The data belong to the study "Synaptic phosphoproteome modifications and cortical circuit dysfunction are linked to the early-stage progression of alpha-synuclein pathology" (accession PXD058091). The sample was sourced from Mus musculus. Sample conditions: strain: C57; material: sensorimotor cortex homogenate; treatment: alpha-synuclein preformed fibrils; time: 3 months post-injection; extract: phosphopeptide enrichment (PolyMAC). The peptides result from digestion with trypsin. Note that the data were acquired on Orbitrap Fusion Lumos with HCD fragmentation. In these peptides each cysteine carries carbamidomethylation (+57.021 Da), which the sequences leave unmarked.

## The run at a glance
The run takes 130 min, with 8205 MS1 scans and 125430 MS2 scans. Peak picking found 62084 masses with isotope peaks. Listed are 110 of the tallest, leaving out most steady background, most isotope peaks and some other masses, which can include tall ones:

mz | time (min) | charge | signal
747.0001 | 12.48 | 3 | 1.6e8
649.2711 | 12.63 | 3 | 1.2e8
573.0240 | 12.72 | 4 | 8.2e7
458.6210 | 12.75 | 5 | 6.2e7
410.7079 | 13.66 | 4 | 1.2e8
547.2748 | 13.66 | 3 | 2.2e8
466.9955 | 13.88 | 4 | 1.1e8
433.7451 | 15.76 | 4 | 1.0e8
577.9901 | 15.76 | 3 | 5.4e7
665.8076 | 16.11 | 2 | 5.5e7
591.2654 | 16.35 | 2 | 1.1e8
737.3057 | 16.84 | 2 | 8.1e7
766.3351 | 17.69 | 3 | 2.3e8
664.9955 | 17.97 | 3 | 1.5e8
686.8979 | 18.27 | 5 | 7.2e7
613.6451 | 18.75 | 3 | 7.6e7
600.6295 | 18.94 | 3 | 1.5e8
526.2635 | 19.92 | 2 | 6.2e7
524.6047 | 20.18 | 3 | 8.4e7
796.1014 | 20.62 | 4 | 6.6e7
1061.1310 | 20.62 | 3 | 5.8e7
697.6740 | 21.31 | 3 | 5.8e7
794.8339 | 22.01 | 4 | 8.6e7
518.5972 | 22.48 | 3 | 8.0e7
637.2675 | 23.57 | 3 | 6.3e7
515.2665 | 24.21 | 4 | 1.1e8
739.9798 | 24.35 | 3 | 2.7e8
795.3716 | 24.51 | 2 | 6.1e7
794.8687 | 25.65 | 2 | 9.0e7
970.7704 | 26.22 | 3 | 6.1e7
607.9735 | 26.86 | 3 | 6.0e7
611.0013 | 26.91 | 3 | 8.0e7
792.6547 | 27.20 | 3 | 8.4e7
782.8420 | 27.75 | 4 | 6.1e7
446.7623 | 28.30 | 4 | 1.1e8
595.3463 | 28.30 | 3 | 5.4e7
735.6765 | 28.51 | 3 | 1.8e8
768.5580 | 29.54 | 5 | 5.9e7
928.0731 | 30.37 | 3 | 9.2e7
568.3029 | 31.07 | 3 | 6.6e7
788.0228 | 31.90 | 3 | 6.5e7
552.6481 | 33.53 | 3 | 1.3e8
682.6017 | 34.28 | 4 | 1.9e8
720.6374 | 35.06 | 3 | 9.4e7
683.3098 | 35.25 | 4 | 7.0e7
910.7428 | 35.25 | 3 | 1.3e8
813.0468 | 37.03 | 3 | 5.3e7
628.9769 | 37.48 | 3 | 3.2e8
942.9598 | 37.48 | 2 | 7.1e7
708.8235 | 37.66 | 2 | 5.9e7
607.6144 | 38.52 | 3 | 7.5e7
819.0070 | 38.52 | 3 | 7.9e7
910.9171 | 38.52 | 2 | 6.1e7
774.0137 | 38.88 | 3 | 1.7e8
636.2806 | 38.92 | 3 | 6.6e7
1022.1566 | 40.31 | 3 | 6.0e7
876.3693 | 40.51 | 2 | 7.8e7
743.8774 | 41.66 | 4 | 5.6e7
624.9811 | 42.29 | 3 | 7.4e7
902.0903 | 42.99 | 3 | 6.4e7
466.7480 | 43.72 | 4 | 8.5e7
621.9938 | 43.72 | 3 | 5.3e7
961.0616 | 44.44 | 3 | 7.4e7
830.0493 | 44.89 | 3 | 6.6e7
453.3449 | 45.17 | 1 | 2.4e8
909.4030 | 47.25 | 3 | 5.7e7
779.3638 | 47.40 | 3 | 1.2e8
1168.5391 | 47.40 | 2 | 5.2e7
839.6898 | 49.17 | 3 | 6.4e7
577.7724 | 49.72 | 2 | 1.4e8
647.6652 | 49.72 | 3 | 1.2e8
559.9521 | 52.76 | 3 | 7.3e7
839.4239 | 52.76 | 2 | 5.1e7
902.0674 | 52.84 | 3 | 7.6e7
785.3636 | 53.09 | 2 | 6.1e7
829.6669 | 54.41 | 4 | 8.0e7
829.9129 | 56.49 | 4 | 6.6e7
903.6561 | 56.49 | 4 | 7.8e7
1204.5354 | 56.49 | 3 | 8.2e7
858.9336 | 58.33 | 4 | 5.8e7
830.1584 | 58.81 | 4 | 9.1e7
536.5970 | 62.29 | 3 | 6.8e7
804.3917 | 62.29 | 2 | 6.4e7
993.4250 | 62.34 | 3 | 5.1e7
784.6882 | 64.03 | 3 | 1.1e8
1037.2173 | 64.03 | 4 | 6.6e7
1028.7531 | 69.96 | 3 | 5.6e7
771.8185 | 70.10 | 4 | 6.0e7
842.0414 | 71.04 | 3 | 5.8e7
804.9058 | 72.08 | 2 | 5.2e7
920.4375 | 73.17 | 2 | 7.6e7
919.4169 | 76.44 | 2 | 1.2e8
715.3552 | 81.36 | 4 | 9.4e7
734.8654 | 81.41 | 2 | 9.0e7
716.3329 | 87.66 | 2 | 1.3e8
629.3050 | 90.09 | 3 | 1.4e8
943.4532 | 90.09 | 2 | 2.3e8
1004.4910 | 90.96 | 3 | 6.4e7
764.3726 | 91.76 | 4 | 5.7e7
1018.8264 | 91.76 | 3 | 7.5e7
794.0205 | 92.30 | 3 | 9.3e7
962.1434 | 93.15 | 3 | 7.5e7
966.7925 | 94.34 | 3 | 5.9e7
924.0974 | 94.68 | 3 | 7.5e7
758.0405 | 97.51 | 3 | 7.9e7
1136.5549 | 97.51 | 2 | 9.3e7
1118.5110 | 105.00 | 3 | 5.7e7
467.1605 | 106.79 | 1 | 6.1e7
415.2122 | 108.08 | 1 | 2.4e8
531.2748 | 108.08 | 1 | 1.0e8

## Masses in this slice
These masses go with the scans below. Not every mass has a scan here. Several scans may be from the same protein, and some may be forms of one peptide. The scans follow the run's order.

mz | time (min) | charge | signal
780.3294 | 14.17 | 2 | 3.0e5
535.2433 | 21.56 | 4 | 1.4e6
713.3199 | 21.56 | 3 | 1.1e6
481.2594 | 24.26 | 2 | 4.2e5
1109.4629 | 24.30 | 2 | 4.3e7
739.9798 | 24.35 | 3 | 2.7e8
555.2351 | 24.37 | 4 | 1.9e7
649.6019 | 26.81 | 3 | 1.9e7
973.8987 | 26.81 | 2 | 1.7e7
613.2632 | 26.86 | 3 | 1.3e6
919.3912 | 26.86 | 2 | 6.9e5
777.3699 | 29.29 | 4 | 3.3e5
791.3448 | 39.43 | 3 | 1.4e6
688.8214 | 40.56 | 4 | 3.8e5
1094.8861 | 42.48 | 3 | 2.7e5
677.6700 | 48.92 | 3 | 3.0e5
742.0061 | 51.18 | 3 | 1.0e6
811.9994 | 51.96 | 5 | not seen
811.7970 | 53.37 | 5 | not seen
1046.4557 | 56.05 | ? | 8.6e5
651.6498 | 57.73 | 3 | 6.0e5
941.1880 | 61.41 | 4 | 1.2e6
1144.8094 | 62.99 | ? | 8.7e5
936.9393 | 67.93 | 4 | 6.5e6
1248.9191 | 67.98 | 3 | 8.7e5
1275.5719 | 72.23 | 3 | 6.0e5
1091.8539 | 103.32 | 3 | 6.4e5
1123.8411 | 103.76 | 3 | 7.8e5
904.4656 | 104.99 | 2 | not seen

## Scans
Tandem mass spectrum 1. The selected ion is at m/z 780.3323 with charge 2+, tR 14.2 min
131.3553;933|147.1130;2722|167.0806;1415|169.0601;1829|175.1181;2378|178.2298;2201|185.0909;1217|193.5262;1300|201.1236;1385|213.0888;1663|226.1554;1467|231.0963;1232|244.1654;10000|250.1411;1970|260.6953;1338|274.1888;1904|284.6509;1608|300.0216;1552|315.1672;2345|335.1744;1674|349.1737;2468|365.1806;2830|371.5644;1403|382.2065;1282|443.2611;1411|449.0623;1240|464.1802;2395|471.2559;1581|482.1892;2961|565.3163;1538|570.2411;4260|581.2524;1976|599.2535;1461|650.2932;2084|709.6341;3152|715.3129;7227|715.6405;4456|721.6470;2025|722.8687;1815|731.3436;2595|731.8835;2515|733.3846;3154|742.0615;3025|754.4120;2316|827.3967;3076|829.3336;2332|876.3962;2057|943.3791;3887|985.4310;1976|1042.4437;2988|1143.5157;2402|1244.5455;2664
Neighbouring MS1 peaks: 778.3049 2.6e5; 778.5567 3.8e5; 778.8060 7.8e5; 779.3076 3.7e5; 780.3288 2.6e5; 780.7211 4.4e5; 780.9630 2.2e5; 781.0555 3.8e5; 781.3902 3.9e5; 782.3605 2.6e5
Rank 1: EGETTVNTETSS[Phospho]PK
P(correct): 85%
Competing matches: EGETTVNTETS[Phospho]SPK (confidence 10%); EGETTVNTET[Phospho]SSPK (confidence 5%)
Explained peaks for the leading candidate: 147.11: y1, 169.06: b2-H2O, 226.16: y2-H2O, 244.17: y2, 315.17: int. TVN, 599.25: y5, 731.34: parent-H3PO4++, 829.33: y7, 943.38: y8, 1042.44: y9, 1244.55: y11

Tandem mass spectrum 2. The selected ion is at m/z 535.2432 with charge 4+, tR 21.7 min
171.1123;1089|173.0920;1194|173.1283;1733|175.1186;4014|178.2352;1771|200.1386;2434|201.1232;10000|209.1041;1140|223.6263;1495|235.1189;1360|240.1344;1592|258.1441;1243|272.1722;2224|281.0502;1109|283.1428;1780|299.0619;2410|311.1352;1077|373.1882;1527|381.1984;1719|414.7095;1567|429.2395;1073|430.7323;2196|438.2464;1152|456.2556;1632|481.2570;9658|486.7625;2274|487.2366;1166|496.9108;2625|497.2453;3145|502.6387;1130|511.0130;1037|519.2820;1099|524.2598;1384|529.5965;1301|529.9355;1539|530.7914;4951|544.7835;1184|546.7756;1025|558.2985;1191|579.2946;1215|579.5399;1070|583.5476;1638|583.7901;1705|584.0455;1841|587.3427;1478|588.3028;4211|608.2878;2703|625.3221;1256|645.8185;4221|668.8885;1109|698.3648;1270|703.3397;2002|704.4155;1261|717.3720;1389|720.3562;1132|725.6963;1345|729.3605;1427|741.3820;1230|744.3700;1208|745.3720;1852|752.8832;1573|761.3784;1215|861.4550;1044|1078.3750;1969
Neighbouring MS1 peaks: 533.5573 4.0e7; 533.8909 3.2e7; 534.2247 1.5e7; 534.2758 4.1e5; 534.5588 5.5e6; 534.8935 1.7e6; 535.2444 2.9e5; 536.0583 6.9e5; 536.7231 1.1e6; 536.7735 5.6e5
Rank 1: TAKDSDDDDDVTVTVDRDR
P(correct): 99%
Competing matches: none found
Explained peaks: 173.09: b2, 175.12: y1, 223.63: y3++, 381.20: y6++, 430.73: y7++, 481.26: y8++, 530.79: y9++, 579.29: y10-H2O++, 588.30: y10++, 645.82: y11++, 703.34: y12++, 744.37: y6-NH3, 1078.38: b10

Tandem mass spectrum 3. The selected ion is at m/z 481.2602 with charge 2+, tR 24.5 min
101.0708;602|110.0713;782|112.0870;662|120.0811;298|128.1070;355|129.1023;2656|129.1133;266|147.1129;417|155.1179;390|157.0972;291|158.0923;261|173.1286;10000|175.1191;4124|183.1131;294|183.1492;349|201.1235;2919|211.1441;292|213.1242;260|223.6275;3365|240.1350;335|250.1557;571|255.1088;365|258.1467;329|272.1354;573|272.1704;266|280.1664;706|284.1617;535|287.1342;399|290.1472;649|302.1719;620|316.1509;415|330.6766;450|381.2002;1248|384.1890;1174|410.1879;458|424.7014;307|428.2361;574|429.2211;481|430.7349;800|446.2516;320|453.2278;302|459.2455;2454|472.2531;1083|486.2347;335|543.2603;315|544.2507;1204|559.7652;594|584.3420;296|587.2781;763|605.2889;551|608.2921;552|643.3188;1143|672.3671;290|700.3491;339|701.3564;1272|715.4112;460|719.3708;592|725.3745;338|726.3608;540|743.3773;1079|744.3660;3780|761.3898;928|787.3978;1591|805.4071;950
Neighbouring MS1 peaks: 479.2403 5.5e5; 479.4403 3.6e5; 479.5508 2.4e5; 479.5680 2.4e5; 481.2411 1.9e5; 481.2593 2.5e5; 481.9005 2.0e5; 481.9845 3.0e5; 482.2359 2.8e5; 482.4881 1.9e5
Relative to scan 2, this peptide measures about 1176.44 Da lighter. Shared peaks include that scan's y1, y6++ and y7++.
Rank 1: TVTVDRDR
P(correct): 99%
Competing matches: none found
Explained peaks: 112.09: imm. R-NH3, 129.11: imm. R, 158.09: y1-NH3, 173.13: a2, 175.12: y1, 183.11: b2-H2O, 201.12: b2, 272.14: y2-H2O, 284.16: b3-H2O, 290.15: y2, 302.17: b3, 316.15: int. TVD, 330.68: y5++, 381.20: y6++, 428.24: y3-H2O, 429.22: y3-NH3, 430.73: y7++, 446.25: y3, 472.25: parent-H2O++, 486.23: int. VDRD, 543.26: y4-H2O, 544.25: y4-NH3, 643.32: y5-NH3, 672.37: b6, 743.38: y6-H2O, 744.37: y6-NH3, 761.39: y6, 787.40: b7

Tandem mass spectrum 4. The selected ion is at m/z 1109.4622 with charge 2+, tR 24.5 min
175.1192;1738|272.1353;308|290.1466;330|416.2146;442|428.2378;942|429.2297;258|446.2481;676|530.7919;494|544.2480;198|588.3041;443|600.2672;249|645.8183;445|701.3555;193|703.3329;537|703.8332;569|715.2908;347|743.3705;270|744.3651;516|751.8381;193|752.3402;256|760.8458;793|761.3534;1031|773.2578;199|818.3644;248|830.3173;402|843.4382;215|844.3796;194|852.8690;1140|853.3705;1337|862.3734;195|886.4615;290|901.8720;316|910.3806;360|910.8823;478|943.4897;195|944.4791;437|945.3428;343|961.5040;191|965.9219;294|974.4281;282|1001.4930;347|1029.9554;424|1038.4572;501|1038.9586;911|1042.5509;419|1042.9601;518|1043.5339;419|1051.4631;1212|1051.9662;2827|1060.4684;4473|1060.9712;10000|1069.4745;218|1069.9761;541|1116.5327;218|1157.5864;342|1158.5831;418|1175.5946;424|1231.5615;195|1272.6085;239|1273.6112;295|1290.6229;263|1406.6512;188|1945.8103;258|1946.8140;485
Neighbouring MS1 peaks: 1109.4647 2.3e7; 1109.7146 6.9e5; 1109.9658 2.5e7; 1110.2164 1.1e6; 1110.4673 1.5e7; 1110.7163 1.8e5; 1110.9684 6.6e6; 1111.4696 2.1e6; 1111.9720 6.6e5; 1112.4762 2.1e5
Against scan 2, this peptide measures about 79.97 Da heavier. Shared peaks include that scan's y1, y9++, y10++, y11++ and y12++.
Rank 1: TAKDS[Phospho]DDDDDVTVTVDRDR
P(correct): 99%
Competing matches: none found
Explained peaks: 175.12: y1, 272.14: y2-H2O, 290.15: y2, 416.21: b4, 428.24: y3-H2O, 446.25: y3, 530.79: y9++, 544.25: y4-NH3, 588.30: y10++, 600.27: b6-H3PO4, 645.82: y11++, 703.33: y12++, 703.83: y12++ iso1, 715.29: b7-H3PO4, 744.37: y6-NH3, 751.84: y13-H2O++, 752.34: y13-H2O++ iso1, 760.85: y13++, 761.35: y13++ iso1, 818.36: y14++, 830.32: b8-H3PO4, 843.44: y7-NH3, 852.87: y15-H3PO4++, 853.37: y15-H3PO4++ iso1, 910.38: y16-H3PO4++, 910.88: y16-H3PO4++ iso1, 943.49: y8-H2O, 944.48: y8-NH3, 945.34: b9-H3PO4, 961.50: y8, 974.43: y17-H3PO4++, 1060.47: parent-H3PO4++, 1060.97: parent-H3PO4++ iso1, 1157.59: y10-H2O, 1158.58: y10-NH3, 1175.59: y10, 1272.61: y11-H2O, 1273.61: y11-NH3, 1290.62: y11

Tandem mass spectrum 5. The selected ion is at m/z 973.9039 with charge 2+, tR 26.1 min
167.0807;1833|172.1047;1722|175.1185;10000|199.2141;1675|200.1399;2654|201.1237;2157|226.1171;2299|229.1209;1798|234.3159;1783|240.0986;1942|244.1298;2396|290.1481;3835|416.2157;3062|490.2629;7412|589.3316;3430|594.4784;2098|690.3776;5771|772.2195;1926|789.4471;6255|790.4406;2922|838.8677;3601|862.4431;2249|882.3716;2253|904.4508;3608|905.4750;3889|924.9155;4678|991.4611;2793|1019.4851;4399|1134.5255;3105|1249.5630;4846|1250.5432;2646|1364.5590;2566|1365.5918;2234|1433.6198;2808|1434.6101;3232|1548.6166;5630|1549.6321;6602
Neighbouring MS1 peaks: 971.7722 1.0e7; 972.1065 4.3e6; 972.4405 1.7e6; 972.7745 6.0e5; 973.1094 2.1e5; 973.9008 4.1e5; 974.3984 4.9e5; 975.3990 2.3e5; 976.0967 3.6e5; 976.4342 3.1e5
Compared with scan 4, the neutral mass is about 271.12 Da lighter. Shared peaks include that scan's b4, y1 and y2. Moved by the same mass: that scan's y8 to 690.38 (y6 here), y11 to 1019.49 (y9 here).
Rank 1: TAKDS[Phospho]DDDDDVTVTVDR
P(correct): 99%
Competing matches: none found
Explained peaks: 175.12: y1, 200.14: int. AK, 201.12: int. VT, 244.13: int. KD, 290.15: y2, 416.22: b4, 490.26: y4, 589.33: y5, 690.38: y6, 789.45: y7, 838.87: y15-H3PO4++, 924.92: parent-H3PO4++, 1019.49: y9, 1134.53: y10, 1249.56: y11, 1364.56: y12, 1433.62: y13-H3PO4, 1548.62: y14-H3PO4, 1549.63: y14-H3PO4 iso1

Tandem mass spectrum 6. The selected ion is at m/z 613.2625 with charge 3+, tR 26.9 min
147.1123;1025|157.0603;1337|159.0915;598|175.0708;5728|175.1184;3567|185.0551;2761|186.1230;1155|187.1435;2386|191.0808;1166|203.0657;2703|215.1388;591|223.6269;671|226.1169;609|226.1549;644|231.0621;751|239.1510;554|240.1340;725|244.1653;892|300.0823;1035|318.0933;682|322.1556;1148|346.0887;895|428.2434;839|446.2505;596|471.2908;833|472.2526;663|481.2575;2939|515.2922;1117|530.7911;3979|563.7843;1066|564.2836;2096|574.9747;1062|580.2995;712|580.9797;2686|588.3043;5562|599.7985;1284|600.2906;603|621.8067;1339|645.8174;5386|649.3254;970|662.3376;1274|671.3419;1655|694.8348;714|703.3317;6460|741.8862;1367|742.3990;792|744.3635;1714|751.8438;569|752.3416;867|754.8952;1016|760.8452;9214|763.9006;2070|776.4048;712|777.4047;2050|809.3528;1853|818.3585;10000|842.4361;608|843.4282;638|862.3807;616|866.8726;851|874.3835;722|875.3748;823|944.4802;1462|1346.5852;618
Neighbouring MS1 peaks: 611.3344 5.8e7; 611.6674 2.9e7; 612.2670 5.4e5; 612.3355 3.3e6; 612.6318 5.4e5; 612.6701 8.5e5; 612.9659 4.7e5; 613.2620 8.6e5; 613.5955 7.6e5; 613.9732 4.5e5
Compared with scan 2, the neutral mass is about 300.18 Da lighter. Shared peaks include scan 2's y1, y3++, y8++, y9++, y10++, y11++ and y12++.
Rank 1: DSDDDDDVTVTVDRDR
P(correct): 99%
Competing matches: none found
Explained peaks: 175.07: a2, 175.12: y1, 185.06: b2-H2O, 203.07: b2, 223.63: y3++, 231.06: int. DD, 300.08: b3-H2O, 318.09: b3, 346.09: int. DDD, 446.25: y3, 472.25: y8-H2O++, 481.26: y8++, 530.79: y9++, 588.30: y10++, 645.82: y11++, 703.33: y12++, 744.36: y6-NH3, 751.84: y13-H2O++, 752.34: y13-H2O++ iso1, 760.85: y13++, 809.35: y14-H2O++, 818.36: y14++, 843.43: y7-NH3, 944.48: y8-NH3

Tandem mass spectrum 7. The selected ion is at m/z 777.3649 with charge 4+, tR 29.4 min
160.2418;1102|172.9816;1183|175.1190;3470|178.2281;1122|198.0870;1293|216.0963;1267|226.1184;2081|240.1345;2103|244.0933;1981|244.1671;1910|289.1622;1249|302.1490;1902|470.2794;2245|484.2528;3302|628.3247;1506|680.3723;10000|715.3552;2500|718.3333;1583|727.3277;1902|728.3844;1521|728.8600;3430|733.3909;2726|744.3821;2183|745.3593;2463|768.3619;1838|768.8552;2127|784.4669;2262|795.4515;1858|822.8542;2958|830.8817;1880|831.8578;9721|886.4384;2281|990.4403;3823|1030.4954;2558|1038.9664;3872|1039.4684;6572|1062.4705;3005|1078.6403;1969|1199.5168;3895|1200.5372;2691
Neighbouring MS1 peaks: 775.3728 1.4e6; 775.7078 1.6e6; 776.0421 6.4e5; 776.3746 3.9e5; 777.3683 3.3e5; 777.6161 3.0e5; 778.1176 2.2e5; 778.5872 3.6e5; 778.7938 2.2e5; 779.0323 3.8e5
Rank 1: KKENSEVNTPGFLPNHDHSEQYEHNR
P(correct): 90%
Competing matches: none found
Explained peaks: 175.12: y1, 289.16: y2, 302.15: int. PGF, 718.33: y5, 822.85: y13-H2O++, 831.86: y13++, 990.44: y16++, 1038.97: y17++, 1039.47: y17++ iso1, 1062.47: y8, 1199.52: y9

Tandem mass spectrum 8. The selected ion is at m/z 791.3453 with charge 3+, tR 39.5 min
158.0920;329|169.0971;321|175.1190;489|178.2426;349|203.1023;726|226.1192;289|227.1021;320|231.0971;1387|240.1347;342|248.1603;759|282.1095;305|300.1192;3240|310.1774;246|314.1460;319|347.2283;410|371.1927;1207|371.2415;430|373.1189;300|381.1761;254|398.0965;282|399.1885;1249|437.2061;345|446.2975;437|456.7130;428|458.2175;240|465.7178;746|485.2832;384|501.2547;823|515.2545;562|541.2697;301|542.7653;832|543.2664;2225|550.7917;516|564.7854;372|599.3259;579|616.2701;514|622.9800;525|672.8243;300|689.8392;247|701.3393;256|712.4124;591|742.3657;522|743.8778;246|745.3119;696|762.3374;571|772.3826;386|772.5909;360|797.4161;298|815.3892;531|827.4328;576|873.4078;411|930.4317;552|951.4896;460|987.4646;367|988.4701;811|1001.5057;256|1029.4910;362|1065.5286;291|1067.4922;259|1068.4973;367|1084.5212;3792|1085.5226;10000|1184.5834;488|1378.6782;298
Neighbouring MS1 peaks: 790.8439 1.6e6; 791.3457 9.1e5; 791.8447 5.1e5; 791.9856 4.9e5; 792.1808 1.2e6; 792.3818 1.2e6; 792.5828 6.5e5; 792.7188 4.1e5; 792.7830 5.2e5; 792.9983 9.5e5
Rank 1: not identified

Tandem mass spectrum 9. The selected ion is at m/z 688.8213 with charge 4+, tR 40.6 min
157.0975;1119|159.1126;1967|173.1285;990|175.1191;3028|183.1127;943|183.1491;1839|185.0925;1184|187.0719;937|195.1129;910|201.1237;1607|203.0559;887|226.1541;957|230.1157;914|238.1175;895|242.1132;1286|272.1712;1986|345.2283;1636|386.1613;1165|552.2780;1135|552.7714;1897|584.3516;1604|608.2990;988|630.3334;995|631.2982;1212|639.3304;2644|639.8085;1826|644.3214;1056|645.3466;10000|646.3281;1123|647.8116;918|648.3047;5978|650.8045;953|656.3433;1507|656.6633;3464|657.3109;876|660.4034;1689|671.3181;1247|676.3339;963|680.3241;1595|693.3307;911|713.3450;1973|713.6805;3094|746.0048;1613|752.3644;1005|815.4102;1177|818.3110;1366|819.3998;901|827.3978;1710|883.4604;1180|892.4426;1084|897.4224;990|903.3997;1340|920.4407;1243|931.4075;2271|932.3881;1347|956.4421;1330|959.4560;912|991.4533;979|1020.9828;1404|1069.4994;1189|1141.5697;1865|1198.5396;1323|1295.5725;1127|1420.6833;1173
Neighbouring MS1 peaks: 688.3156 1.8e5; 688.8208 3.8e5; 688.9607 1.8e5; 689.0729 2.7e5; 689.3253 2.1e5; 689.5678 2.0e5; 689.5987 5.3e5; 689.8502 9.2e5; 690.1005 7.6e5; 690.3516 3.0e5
Rank 1: ISHTS[Phospho]PDIPLSTQPGGQENCAHAVR
P(correct): 75%
Competing matches: ISHT[Phospho]SPDIPLSTQPGGQENCAHAVR (confidence 5%); IS[Phospho]HTSPDIPLSTQPGGQENCAHAVR (confidence 5%)
Explained peaks for the leading candidate: 173.13: a2, 175.12: y1, 183.11: b2-H2O, 201.12: b2, 345.23: y3, 648.30: y12++, 713.35: y6, 818.31: b7, 827.40: y7, 903.40: a8, 931.41: b8, 956.44: y8, 959.46: y18-NH3++, 1198.54: y11, 1295.57: y12

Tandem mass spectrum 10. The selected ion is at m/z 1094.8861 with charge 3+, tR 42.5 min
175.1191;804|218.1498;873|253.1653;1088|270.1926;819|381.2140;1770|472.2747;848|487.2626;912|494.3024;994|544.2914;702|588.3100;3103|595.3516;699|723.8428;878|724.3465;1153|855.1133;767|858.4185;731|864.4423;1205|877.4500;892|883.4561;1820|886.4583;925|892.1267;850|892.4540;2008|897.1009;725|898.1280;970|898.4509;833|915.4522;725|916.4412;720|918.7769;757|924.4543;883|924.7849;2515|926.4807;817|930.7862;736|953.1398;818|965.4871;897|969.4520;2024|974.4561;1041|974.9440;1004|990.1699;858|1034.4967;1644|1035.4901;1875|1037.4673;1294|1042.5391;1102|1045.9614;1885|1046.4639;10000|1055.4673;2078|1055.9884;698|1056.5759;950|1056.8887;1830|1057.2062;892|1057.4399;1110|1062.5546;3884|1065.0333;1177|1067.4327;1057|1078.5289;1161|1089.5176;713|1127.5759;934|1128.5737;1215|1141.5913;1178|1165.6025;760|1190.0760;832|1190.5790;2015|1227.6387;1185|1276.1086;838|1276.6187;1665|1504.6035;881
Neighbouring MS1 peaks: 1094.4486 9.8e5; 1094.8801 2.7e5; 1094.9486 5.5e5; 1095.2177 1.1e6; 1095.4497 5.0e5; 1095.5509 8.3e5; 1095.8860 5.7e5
Rank 1: LRPTRTSSESIY[Phospho]SRPGSSIPGSPGHTIYAK
P(correct): 15%
Competing matches: LRPTRTS[Phospho]SESIYSRPGSSIPGSPGHTIYAK (confidence 10%); LRPTRTSS[Phospho]ESIYSRPGSSIPGSPGHTIYAK (confidence 10%); LRPTRTSSESIYS[Phospho]RPGSSIPGSPGHTIYAK (confidence 10%)
Explained peaks for the leading candidate: 175.12: b3-H2O++, 218.15: y2, 253.17: b2-NH3, 270.19: b2, 381.21: y3, 487.26: y9++, 494.30: y4, 595.35: y5, 969.45: b17-H2O++, 1078.53: b19++, 1127.58: y11, 1128.57: y11 iso1, 1190.08: b22-H2O++, 1190.58: b22-NH3++, 1276.11: b24++, 1276.62: b24++ iso1

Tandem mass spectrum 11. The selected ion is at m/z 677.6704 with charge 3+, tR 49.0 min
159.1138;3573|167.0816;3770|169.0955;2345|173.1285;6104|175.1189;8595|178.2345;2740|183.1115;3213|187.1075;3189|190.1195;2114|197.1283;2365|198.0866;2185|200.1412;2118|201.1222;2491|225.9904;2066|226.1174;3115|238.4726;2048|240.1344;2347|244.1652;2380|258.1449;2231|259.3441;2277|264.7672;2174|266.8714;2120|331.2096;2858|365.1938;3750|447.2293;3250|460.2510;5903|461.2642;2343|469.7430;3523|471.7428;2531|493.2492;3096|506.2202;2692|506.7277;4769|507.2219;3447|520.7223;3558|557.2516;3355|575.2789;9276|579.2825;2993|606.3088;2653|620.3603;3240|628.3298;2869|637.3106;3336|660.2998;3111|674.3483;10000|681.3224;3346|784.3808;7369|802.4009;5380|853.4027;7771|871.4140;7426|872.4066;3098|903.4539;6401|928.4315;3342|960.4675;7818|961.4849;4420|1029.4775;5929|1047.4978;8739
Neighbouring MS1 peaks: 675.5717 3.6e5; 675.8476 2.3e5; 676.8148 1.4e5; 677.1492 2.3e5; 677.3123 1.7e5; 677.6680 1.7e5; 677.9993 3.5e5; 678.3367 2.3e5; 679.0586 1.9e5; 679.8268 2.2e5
Rank 1: NLHQSGFSLSGTQVDEGVR
P(correct): 99%
Competing matches: none found
Explained peaks: 173.13: int. SL-CO, 175.12: y1, 183.11: int. SL-H2O, 200.14: a2, 201.12: int. SL, 240.13: int. LSG-H2O, 258.14: int. LSG, 331.21: y3, 365.19: b3, 460.25: y4, 471.74: y9-H2O++, 493.25: b4, 575.28: y5, 637.31: b6, 674.35: y6, 784.38: b7, 802.40: y7, 853.40: b8-H2O, 871.41: b8, 903.45: y8, 960.47: y9, 1029.48: y10-H2O, 1047.50: y10

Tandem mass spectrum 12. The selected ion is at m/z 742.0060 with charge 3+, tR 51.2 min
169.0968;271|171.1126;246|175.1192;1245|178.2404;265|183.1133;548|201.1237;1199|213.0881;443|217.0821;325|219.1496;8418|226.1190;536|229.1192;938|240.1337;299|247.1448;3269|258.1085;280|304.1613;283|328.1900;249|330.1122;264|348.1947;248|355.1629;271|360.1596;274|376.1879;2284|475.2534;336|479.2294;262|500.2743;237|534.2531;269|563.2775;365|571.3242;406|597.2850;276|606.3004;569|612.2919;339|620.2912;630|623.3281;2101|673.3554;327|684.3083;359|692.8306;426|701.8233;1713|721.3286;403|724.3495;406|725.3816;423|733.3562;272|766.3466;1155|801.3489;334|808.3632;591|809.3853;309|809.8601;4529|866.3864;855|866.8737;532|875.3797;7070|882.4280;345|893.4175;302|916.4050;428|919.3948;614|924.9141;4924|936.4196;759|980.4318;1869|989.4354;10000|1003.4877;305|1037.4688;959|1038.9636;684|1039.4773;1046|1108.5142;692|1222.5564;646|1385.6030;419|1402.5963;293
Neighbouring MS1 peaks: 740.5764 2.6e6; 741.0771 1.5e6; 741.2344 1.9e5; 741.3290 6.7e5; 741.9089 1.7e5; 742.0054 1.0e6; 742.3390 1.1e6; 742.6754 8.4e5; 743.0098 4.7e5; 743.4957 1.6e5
Rank 1: FVEVMSEYNATQSDYRER
P(correct): 99%
Competing matches: none found
Explained peaks: 175.12: y1, 201.12: int. VE-CO, 217.08: int. SE, 219.15: a2, 229.12: int. VE, 247.14: b2, 304.16: y2, 328.19: int. VEV, 348.19: a3, 360.16: int. EVM, 376.19: b3, 475.25: b4, 606.30: b5, 620.29: y10++, 623.33: y4, 701.82: y11++, 721.33: y5-NH3, 766.35: y12++, 801.35: y13-NH3++, 808.36: y6-NH3, 809.86: y13++, 866.87: y14-NH3++, 875.38: y14++, 916.41: y15-NH3++, 924.91: y15++, 936.42: y7-NH3, 980.43: y16-H2O++, 989.44: y16++, 1037.47: y8-NH3, 1038.96: y17++, 1108.51: y9-NH3, 1222.56: y10-NH3, 1385.60: y11-NH3

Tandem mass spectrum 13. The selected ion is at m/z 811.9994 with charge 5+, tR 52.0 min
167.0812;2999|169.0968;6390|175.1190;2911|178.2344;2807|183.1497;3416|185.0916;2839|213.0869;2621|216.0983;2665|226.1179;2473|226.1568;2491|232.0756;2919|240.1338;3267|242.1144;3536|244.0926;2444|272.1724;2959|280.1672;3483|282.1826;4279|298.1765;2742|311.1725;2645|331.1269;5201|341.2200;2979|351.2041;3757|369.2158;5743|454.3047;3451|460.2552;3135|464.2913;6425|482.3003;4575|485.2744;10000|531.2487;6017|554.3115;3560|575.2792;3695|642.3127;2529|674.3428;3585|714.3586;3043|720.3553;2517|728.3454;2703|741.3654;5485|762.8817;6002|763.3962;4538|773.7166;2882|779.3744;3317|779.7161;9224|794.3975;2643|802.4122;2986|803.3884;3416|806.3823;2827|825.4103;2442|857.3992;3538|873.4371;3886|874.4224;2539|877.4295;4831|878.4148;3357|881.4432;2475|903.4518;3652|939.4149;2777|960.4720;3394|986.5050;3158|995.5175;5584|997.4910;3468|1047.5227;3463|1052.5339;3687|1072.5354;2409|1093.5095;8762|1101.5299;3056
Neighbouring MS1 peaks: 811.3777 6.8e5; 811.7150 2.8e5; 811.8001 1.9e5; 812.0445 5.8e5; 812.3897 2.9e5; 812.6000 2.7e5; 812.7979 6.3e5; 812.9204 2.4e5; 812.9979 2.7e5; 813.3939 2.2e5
Rank 1: GGTPAGSTRGS[Phospho]PTRPNPPVRNLHQSGFSLSGTQVDEGVR via the M+2 peak
P(correct): 40%
Competing matches: GGTPAGS[Phospho]TRGSPTRPNPPVRNLHQSGFSLSGTQVDEGVR via the M+2 peak (confidence 5%)
Explained peaks for the leading candidate: 175.12: y1, 216.10: b3, 460.26: y4, 575.28: y5, 674.34: y6, 802.41: y7, 903.45: y8, 960.47: y9, 1047.52: y10

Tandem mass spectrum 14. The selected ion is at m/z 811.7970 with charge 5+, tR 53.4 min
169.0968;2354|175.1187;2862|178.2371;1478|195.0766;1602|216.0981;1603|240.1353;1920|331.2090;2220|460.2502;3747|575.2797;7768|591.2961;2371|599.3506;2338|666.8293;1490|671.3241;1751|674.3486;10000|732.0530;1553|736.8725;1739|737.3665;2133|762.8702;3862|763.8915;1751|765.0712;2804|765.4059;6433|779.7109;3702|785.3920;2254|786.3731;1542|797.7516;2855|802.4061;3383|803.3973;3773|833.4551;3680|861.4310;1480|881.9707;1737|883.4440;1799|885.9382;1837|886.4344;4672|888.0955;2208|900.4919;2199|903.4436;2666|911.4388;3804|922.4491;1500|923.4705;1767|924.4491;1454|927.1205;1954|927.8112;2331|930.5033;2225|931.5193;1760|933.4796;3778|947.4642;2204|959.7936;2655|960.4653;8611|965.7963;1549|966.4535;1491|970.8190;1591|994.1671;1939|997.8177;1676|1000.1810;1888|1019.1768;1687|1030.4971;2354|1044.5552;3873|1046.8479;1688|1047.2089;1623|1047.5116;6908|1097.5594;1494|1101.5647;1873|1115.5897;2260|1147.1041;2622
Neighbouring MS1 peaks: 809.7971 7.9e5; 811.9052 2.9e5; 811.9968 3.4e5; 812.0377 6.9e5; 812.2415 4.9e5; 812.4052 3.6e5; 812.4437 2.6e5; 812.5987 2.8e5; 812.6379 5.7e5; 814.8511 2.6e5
Rank 1: GGTPAGSTRGS[Phospho]PTRPNPPVRNLHQSGFSLSGTQVDEGVR via the M+1 peak
P(correct): 60%
Competing matches: GGTPAGS[Phospho]TRGSPTRPNPPVRNLHQSGFSLSGTQVDEGVR via the M+1 peak (confidence 10%); GGTPAGST[Phospho]RGSPTRPNPPVRNLHQSGFSLSGTQVDEGVR via the M+1 peak (confidence 5%)
Explained peaks for the leading candidate: 175.12: y1, 216.10: b3, 331.21: y3, 460.25: y4, 575.28: y5, 674.35: y6, 785.39: b9, 802.41: y7, 886.43: y8-NH3, 903.44: y8, 911.44: b11-H3PO4, 960.47: y9, 1047.51: y10

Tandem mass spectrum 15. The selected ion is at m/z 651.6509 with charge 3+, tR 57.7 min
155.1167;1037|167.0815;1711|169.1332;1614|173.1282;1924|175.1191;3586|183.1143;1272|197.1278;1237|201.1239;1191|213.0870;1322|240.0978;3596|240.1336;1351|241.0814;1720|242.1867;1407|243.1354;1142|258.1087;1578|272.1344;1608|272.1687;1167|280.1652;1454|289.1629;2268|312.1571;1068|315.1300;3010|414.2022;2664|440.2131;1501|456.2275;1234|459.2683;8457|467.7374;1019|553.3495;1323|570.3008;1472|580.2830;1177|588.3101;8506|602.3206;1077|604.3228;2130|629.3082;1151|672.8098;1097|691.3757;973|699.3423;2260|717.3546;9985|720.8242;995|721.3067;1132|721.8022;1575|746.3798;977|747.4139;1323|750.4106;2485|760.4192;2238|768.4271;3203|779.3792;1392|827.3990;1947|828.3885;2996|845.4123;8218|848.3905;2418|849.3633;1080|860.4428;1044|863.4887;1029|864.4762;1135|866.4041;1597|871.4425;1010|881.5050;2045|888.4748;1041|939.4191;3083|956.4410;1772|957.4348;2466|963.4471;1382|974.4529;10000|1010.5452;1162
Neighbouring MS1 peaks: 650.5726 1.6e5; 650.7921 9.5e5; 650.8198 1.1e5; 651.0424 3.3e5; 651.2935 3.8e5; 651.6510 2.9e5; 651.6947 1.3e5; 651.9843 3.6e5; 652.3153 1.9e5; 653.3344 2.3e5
Rank 1: LKS[Phospho]IEQSIEQEEGLNR
P(correct): 98%
Competing matches: none found
Explained peaks: 173.13: int. SI-CO, 175.12: y1, 183.11: int. SI-H2O, 201.12: int. SI, 240.10: int. EQ-H2O, 242.19: b2, 243.14: int. IE, 258.11: int. EQ, 272.13: y2-NH3, 289.16: y2, 414.20: y7-H2O++, 459.27: y4, 570.30: y5-H2O, 588.31: y5, 699.34: y6-H2O, 717.35: y6, 768.43: b7-H3PO4, 827.40: y7-H2O, 828.39: y7-NH3, 845.41: y7, 848.39: b7-H2O, 866.40: b7, 871.44: y15-H3PO4++, 881.51: b8-H3PO4, 956.44: y8-H2O, 957.43: y8-NH3, 974.45: y8, 1010.55: b9-H3PO4

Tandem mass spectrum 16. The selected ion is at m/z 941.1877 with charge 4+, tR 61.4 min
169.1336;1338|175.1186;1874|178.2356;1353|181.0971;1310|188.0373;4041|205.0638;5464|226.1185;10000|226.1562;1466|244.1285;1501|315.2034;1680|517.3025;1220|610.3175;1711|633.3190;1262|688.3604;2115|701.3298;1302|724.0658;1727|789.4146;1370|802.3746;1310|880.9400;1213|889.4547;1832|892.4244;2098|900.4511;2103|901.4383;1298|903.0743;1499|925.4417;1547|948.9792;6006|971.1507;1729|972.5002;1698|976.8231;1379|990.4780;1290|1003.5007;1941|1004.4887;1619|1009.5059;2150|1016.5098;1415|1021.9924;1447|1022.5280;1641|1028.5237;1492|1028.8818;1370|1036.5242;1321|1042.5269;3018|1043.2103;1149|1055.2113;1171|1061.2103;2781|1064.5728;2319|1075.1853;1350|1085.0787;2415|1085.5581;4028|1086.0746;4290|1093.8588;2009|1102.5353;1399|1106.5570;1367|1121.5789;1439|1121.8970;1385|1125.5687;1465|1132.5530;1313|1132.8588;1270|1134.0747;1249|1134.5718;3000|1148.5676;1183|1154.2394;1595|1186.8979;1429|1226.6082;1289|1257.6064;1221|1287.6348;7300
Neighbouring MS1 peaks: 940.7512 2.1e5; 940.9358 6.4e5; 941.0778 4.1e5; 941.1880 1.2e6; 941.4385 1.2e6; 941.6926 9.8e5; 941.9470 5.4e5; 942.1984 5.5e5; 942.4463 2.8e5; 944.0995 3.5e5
Rank 1: GM[Oxidation]YDGPVFDLTTT[Phospho]PKGGTPAGSTRGS[Phospho]PTRPNPPVR via the M+1 peak
P(correct): 20%
Competing matches: GM[Oxidation]YDGPVFDLT[Phospho]TTPKGGTPAGSTRGS[Phospho]PTRPNPPVR via the M+1 peak (confidence 10%); GM[Oxidation]YDGPVFDLTTT[Phospho]PKGGT[Phospho]PAGSTRGSPTRPNPPVR via the M+1 peak (confidence 5%); GM[Oxidation]YDGPVFDLTT[Phospho]TPKGGTPAGSTRGS[Phospho]PTRPNPPVR via the M+1 peak (confidence 5%)
Explained peaks for the leading candidate: 175.12: y1, 205.06: b2, 517.30: y9++, 972.50: y20-H3PO4++, 1085.08: y22-H3PO4++, 1085.56: y21++, 1125.57: y22-NH3++, 1134.07: y22++, 1134.57: y22++ iso1, 1257.61: y11

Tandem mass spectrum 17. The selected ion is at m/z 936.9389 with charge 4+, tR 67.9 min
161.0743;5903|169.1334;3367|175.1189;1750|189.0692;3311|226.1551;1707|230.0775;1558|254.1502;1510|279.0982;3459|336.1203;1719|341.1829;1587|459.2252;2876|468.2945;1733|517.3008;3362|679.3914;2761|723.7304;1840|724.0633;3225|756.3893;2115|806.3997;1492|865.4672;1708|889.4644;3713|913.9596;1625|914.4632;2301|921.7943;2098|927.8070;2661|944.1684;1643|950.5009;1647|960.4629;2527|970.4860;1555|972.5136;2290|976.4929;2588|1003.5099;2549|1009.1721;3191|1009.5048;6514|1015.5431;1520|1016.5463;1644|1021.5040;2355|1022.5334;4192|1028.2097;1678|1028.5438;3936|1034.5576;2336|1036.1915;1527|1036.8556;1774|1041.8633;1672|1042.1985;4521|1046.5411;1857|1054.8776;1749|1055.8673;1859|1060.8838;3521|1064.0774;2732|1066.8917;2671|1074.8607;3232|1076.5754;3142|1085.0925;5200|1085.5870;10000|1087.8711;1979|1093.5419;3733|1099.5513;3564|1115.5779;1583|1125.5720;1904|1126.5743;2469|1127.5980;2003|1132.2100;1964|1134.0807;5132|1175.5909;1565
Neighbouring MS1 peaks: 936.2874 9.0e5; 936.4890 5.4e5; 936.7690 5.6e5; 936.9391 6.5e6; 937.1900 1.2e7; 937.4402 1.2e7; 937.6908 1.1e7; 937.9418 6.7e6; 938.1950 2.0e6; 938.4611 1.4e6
Rank 1: GMYDGPVFDLTTT[Phospho]PKGGTPAGSTRGS[Phospho]PTRPNPPVR
P(correct): 40%
Competing matches: GMYDGPVFDLTTT[Phospho]PKGGTPAGS[Phospho]TRGSPTRPNPPVR (confidence 10%); GMYDGPVFDLT[Phospho]TTPKGGTPAGSTRGS[Phospho]PTRPNPPVR (confidence 10%); GMYDGPVFDLTTT[Phospho]PKGGTPAGST[Phospho]RGSPTRPNPPVR (confidence 5%)
Explained peaks for the leading candidate: 161.07: a2, 175.12: y1, 189.07: b2, 254.15: int. GPV, 336.12: int. YDG, 459.23: int. PVFD, 468.29: y4, 517.30: y9++, 679.39: y6, 756.39: y22+++, 913.96: y17++, 914.46: y17++ iso1, 921.79: y26+++, 972.51: y20-H3PO4++, 1021.50: y20++, 1085.09: y22-H3PO4++, 1085.59: y22-H3PO4++ iso1, 1093.54: y31+++, 1125.57: y22-NH3++, 1134.08: y22++, 1175.59: y23-H3PO4++

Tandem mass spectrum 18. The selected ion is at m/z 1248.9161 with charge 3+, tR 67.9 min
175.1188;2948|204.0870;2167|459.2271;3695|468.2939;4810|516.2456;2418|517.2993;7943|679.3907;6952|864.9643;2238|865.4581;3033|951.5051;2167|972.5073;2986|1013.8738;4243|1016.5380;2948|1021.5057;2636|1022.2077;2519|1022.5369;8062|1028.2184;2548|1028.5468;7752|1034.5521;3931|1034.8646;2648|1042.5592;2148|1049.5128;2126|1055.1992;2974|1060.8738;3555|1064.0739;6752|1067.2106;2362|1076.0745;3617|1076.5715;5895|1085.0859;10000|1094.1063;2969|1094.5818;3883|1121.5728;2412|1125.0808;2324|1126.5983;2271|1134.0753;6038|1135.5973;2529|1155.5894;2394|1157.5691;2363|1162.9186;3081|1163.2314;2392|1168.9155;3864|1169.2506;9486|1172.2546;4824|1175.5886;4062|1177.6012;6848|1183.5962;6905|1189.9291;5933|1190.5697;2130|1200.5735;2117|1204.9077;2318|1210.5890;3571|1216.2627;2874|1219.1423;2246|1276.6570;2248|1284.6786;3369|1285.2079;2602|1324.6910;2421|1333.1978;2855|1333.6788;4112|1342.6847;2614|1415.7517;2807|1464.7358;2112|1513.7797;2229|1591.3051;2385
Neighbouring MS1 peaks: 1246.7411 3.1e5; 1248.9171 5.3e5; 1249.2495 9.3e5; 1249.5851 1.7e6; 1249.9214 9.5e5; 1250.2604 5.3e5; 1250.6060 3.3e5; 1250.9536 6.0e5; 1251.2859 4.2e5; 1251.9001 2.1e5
Rank 1: GMYDGPVFDLTTT[Phospho]PKGGTPAGSTRGS[Phospho]PTRPNPPVR
P(correct): 50%
Competing matches: GMYDGPVFDLT[Phospho]TTPKGGTPAGSTRGS[Phospho]PTRPNPPVR (confidence 10%); GMYDGPVFDLTT[Phospho]TPKGGTPAGSTRGS[Phospho]PTRPNPPVR (confidence 5%); GMYDGPVFDLTTT[Phospho]PKGGTPAGS[Phospho]TRGSPTRPNPPVR (confidence 5%)
Explained peaks for the leading candidate: 175.12: y1, 459.23: int. PVFD, 468.29: y4, 517.30: y9++, 679.39: y6, 864.96: y17-H3PO4++, 865.46: y17-H3PO4++ iso1, 972.51: y20-H3PO4++, 1021.51: y20++, 1085.09: y22-H3PO4++, 1125.08: y22-H2O++, 1134.08: y22++, 1175.59: y23-H3PO4++, 1216.26: parent-H3PO4+++, 1276.66: y25-H3PO4++, 1333.20: y26-H3PO4++, 1513.78: y29-H3PO4++

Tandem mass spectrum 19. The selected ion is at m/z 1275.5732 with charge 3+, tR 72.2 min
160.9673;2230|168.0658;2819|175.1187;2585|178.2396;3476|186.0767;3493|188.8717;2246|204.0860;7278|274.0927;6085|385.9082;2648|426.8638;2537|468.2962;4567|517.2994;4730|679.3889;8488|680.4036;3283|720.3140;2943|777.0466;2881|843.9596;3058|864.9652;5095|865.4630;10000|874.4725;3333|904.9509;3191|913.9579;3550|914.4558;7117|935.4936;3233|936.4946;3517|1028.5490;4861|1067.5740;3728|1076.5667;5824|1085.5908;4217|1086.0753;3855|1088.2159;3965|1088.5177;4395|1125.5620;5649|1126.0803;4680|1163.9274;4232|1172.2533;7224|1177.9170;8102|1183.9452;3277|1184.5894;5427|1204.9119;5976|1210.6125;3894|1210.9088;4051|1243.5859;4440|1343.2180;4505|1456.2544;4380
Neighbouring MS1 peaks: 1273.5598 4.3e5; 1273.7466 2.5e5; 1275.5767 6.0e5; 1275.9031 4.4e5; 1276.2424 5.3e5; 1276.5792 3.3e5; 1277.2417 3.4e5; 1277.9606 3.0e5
Rank 1: GMYDGPVFDLTTT[Phospho]PKGGT[Phospho]PAGSTRGS[Phospho]PTRPNPPVR
P(correct): 25%
Competing matches: GMYDGPVFDLT[Phospho]TTPKGGT[Phospho]PAGSTRGS[Phospho]PTRPNPPVR (confidence 5%); GMYDGPVFDLTT[Phospho]TPKGGT[Phospho]PAGSTRGS[Phospho]PTRPNPPVR (confidence 5%)
Explained peaks for the leading candidate: 175.12: y1, 468.30: y4, 517.30: y9++, 679.39: y6, 720.31: b7, 864.97: y17-H3PO4++, 865.46: y17-H3PO4++ iso1, 904.95: y17-H2O++, 913.96: y17++, 914.46: y17++ iso1

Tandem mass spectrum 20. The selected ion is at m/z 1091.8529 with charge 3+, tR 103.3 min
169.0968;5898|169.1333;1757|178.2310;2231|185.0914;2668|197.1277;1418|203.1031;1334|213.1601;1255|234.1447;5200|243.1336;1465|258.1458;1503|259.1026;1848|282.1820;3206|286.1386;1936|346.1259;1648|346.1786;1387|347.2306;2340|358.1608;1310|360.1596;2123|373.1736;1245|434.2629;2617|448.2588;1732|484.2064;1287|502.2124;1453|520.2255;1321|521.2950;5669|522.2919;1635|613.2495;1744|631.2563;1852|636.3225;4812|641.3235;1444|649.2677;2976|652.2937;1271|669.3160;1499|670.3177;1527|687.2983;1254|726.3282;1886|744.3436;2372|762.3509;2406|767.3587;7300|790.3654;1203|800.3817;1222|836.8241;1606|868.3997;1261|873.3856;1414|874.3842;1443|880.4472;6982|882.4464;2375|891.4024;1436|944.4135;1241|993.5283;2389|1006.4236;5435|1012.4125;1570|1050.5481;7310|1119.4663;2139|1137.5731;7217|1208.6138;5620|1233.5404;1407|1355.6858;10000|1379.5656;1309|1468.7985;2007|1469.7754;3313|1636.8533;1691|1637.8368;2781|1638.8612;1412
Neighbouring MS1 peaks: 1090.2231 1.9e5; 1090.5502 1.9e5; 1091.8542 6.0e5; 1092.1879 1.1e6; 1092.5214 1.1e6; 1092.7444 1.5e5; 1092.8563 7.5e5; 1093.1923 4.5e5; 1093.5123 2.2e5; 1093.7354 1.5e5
Rank 1: TTTSEELEDMLESGNPAIFASGIIMDSSISK
P(correct): 99%
Competing matches: none found
Explained peaks: 169.10: int. PA, 185.09: b2-H2O, 203.10: b2, 234.14: y2, 243.13: int. EL, 258.15: int. SGI, 259.10: int. SGN, 282.18: int. PAI, 286.14: b3-H2O, 346.13: int. SEE, 347.23: y3, 358.16: int. LED, 360.16: int. DML, 373.17: b4-H2O, 434.26: y4, 502.21: b5-H2O, 520.23: b5, 521.30: y5, 631.26: b6-H2O, 636.32: y6, 649.27: b6, 744.34: b7-H2O, 762.35: b7, 767.36: y7, 873.39: b8-H2O, 874.38: b8-H2O iso1, 880.45: y8, 891.40: b8, 993.53: y9, 1006.42: b9, 1050.55: y10, 1119.47: b10-H2O, 1137.57: y11, 1208.61: y12, 1355.69: y13, 1379.57: b12, 1468.80: y14, 1636.85: y16

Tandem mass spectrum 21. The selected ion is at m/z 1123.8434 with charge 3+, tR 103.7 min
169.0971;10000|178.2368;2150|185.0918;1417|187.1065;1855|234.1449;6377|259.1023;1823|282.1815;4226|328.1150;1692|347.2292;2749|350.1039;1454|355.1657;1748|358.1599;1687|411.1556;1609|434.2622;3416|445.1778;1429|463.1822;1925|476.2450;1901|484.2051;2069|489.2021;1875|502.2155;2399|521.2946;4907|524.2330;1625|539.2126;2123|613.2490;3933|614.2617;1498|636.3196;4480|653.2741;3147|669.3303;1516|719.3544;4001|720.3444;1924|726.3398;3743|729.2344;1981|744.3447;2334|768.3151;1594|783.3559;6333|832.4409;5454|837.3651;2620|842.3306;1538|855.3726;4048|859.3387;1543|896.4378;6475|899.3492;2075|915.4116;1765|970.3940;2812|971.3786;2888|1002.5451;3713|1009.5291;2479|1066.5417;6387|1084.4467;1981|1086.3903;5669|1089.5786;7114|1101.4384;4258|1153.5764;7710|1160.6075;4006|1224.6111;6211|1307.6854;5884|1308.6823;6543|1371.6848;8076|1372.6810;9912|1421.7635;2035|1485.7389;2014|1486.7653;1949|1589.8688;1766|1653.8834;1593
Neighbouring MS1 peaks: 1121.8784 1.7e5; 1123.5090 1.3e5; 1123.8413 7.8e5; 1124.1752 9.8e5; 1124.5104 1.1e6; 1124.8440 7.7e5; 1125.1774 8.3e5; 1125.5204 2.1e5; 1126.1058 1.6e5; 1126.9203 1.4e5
Rank 1: TT[Phospho]TSEELEDMLESGNPAIFASGIIM[Oxidation]DSSISK
P(correct): 30%
Competing matches: T[Phospho]TTSEELEDMLESGNPAIFASGIIM[Oxidation]DSSISK (confidence 30%); TTTS[Phospho]EELEDMLESGNPAIFASGIIM[Oxidation]DSSISK (confidence 25%); TTT[Phospho]SEELEDMLESGNPAIFASGIIM[Oxidation]DSSISK (confidence 15%)
Explained peaks for the leading candidate: 185.09: b2-H3PO4, 234.14: y2, 259.10: int. SGN, 282.18: int. PAI, 347.23: y3, 350.10: int. M[Oxidation]DS, 358.16: int. LED, 434.26: y4, 489.20: int. LEDM, 502.22: b5-H3PO4, 521.29: y5, 636.32: y6, 719.35: y7-CH4SO, 729.23: b6, 744.34: b7-H3PO4, 783.36: y7, 832.44: y8-CH4SO, 896.44: y8, 1002.55: y10-CH4SO, 1009.53: y9, 1066.54: y10, 1086.39: b9, 1089.58: y11-CH4SO, 1153.58: y11, 1224.61: y12, 1307.69: y13-CH4SO, 1308.68: y13-CH4SO iso1, 1371.68: y13, 1372.68: y13 iso1

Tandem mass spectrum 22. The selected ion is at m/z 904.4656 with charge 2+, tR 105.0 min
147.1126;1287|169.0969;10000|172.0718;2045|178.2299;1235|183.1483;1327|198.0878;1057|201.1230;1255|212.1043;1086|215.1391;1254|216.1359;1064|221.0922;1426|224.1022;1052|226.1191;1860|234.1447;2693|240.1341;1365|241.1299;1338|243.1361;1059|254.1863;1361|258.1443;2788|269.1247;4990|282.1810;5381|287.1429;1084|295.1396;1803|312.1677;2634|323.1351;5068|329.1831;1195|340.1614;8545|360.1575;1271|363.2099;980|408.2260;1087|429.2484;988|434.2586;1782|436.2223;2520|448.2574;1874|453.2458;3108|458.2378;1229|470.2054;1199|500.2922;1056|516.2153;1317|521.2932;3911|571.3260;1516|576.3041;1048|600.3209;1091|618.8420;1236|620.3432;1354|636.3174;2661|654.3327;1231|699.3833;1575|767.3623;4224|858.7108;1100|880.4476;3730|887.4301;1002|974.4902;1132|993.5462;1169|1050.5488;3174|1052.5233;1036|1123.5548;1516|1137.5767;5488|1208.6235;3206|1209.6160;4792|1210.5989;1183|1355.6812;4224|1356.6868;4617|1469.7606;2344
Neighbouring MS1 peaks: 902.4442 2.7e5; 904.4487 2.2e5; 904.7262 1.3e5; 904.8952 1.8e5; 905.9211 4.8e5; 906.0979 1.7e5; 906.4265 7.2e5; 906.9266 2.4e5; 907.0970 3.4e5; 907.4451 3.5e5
Compared with scan 20, the neutral mass is about 1465.62 Da lighter. Shared peaks include that scan's y5, y6, y7, y8, y10, y11, y12 and y13.
Rank 1: GNPAIFASGIIMDSSISK
P(correct): 99%
Competing matches: none found
Explained peaks: 147.11: y1, 169.10: int. PA, 172.07: b2, 201.12: int. SI, 212.10: int. NP, 216.14: y2-H2O, 234.14: y2, 240.13: int. SGI-H2O, 241.13: a3, 258.14: int. SGI, 269.12: b3, 282.18: int. PAI, 312.17: a4, 323.14: b4-NH3, 329.18: int. ASGI, 340.16: b4, 360.16: int. IMD, 429.25: int. PAIF, 434.26: y4, 436.22: b5-NH3, 453.25: b5, 521.29: y5, 600.32: b6, 636.32: y6, 654.33: b7-NH3, 767.36: y7, 880.45: y8, 1050.55: y10, 1137.58: y11, 1208.62: y12, 1355.68: y13, 1356.69: y13 iso1

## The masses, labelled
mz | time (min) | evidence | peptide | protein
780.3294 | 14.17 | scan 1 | EGETTVNTETSS[Phospho]PK (site uncertain) | Wnk3
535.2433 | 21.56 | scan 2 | TAKDSDDDDDVTVTVDRDR | Stx1a
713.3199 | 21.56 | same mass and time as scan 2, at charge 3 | TAKDSDDDDDVTVTVDRDR | Stx1a
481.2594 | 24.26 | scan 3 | TVTVDRDR | Stx1a
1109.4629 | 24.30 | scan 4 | TAKDS[Phospho]DDDDDVTVTVDRDR | Stx1a
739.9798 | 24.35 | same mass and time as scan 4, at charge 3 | TAKDS[Phospho]DDDDDVTVTVDRDR | Stx1a
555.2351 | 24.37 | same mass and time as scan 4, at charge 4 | TAKDS[Phospho]DDDDDVTVTVDRDR | Stx1a
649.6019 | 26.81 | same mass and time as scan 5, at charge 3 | TAKDS[Phospho]DDDDDVTVTVDR | Stx1a
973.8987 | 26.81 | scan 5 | TAKDS[Phospho]DDDDDVTVTVDR | Stx1a
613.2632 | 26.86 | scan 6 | DSDDDDDVTVTVDRDR | Stx1a
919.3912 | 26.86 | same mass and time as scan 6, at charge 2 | DSDDDDDVTVTVDRDR | Stx1a
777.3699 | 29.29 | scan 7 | KKENSEVNTPGFLPNHDHSEQYEHNR | Slc39a10
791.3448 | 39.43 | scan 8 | unlabelled | -
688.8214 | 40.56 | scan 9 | ISHTS[Phospho]PDIPLSTQPGGQENCAHAVR (site uncertain) | Syt9
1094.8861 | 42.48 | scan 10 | LRPTRTSSESIY[Phospho]SRPGSSIPGSPGHTIYAK (only a guess) | a variant or close relative of Ablim1, if the peptide is right
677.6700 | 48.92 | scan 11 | NLHQSGFSLSGTQVDEGVR | Dpysl3
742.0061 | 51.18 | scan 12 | FVEVMSEYNATQSDYRER | Stx1a
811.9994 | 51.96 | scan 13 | GGTPAGSTRGS[Phospho]PTRPNPPVRNLHQSGFSLSGTQVDEGVR via the M+2 peak (only a guess) | Dpysl3, if the peptide is right
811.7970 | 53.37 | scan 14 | GGTPAGSTRGS[Phospho]PTRPNPPVRNLHQSGFSLSGTQVDEGVR via the M+1 peak (uncertain) | Dpysl3, if the peptide is right
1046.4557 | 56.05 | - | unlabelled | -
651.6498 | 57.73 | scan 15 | LKS[Phospho]IEQSIEQEEGLNR | Stx1a
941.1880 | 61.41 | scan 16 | GM[Oxidation]YDGPVFDLTTT[Phospho]PKGGTPAGSTRGS[Phospho]PTRPNPPVR via the M+1 peak (only a guess) | Dpysl3, if the peptide is right
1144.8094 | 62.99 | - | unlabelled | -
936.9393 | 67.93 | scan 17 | GMYDGPVFDLTTT[Phospho]PKGGTPAGSTRGS[Phospho]PTRPNPPVR (only a guess) | Dpysl3, if the peptide is right
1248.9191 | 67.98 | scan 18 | GMYDGPVFDLTTT[Phospho]PKGGTPAGSTRGS[Phospho]PTRPNPPVR (uncertain) | Dpysl3, if the peptide is right
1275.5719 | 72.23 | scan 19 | GMYDGPVFDLTTT[Phospho]PKGGT[Phospho]PAGSTRGS[Phospho]PTRPNPPVR (only a guess) | Dpysl3, if the peptide is right
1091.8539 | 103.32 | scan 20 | TTTSEELEDMLESGNPAIFASGIIMDSSISK | Stx1a
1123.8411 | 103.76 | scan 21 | TT[Phospho]TSEELEDMLESGNPAIFASGIIM[Oxidation]DSSISK (site uncertain) | Stx1a
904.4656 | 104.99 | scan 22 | GNPAIFASGIIMDSSISK | Stx1a

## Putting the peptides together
- Scans 2, 3, 4, 5, 6, 12, 15, 20, 21 and 22: 8 peptides of Syntaxin-1A (Stx1a, O35526). These scans cover residues 10-28, 93-108, 127-144 and 159-189 of its 288 residues.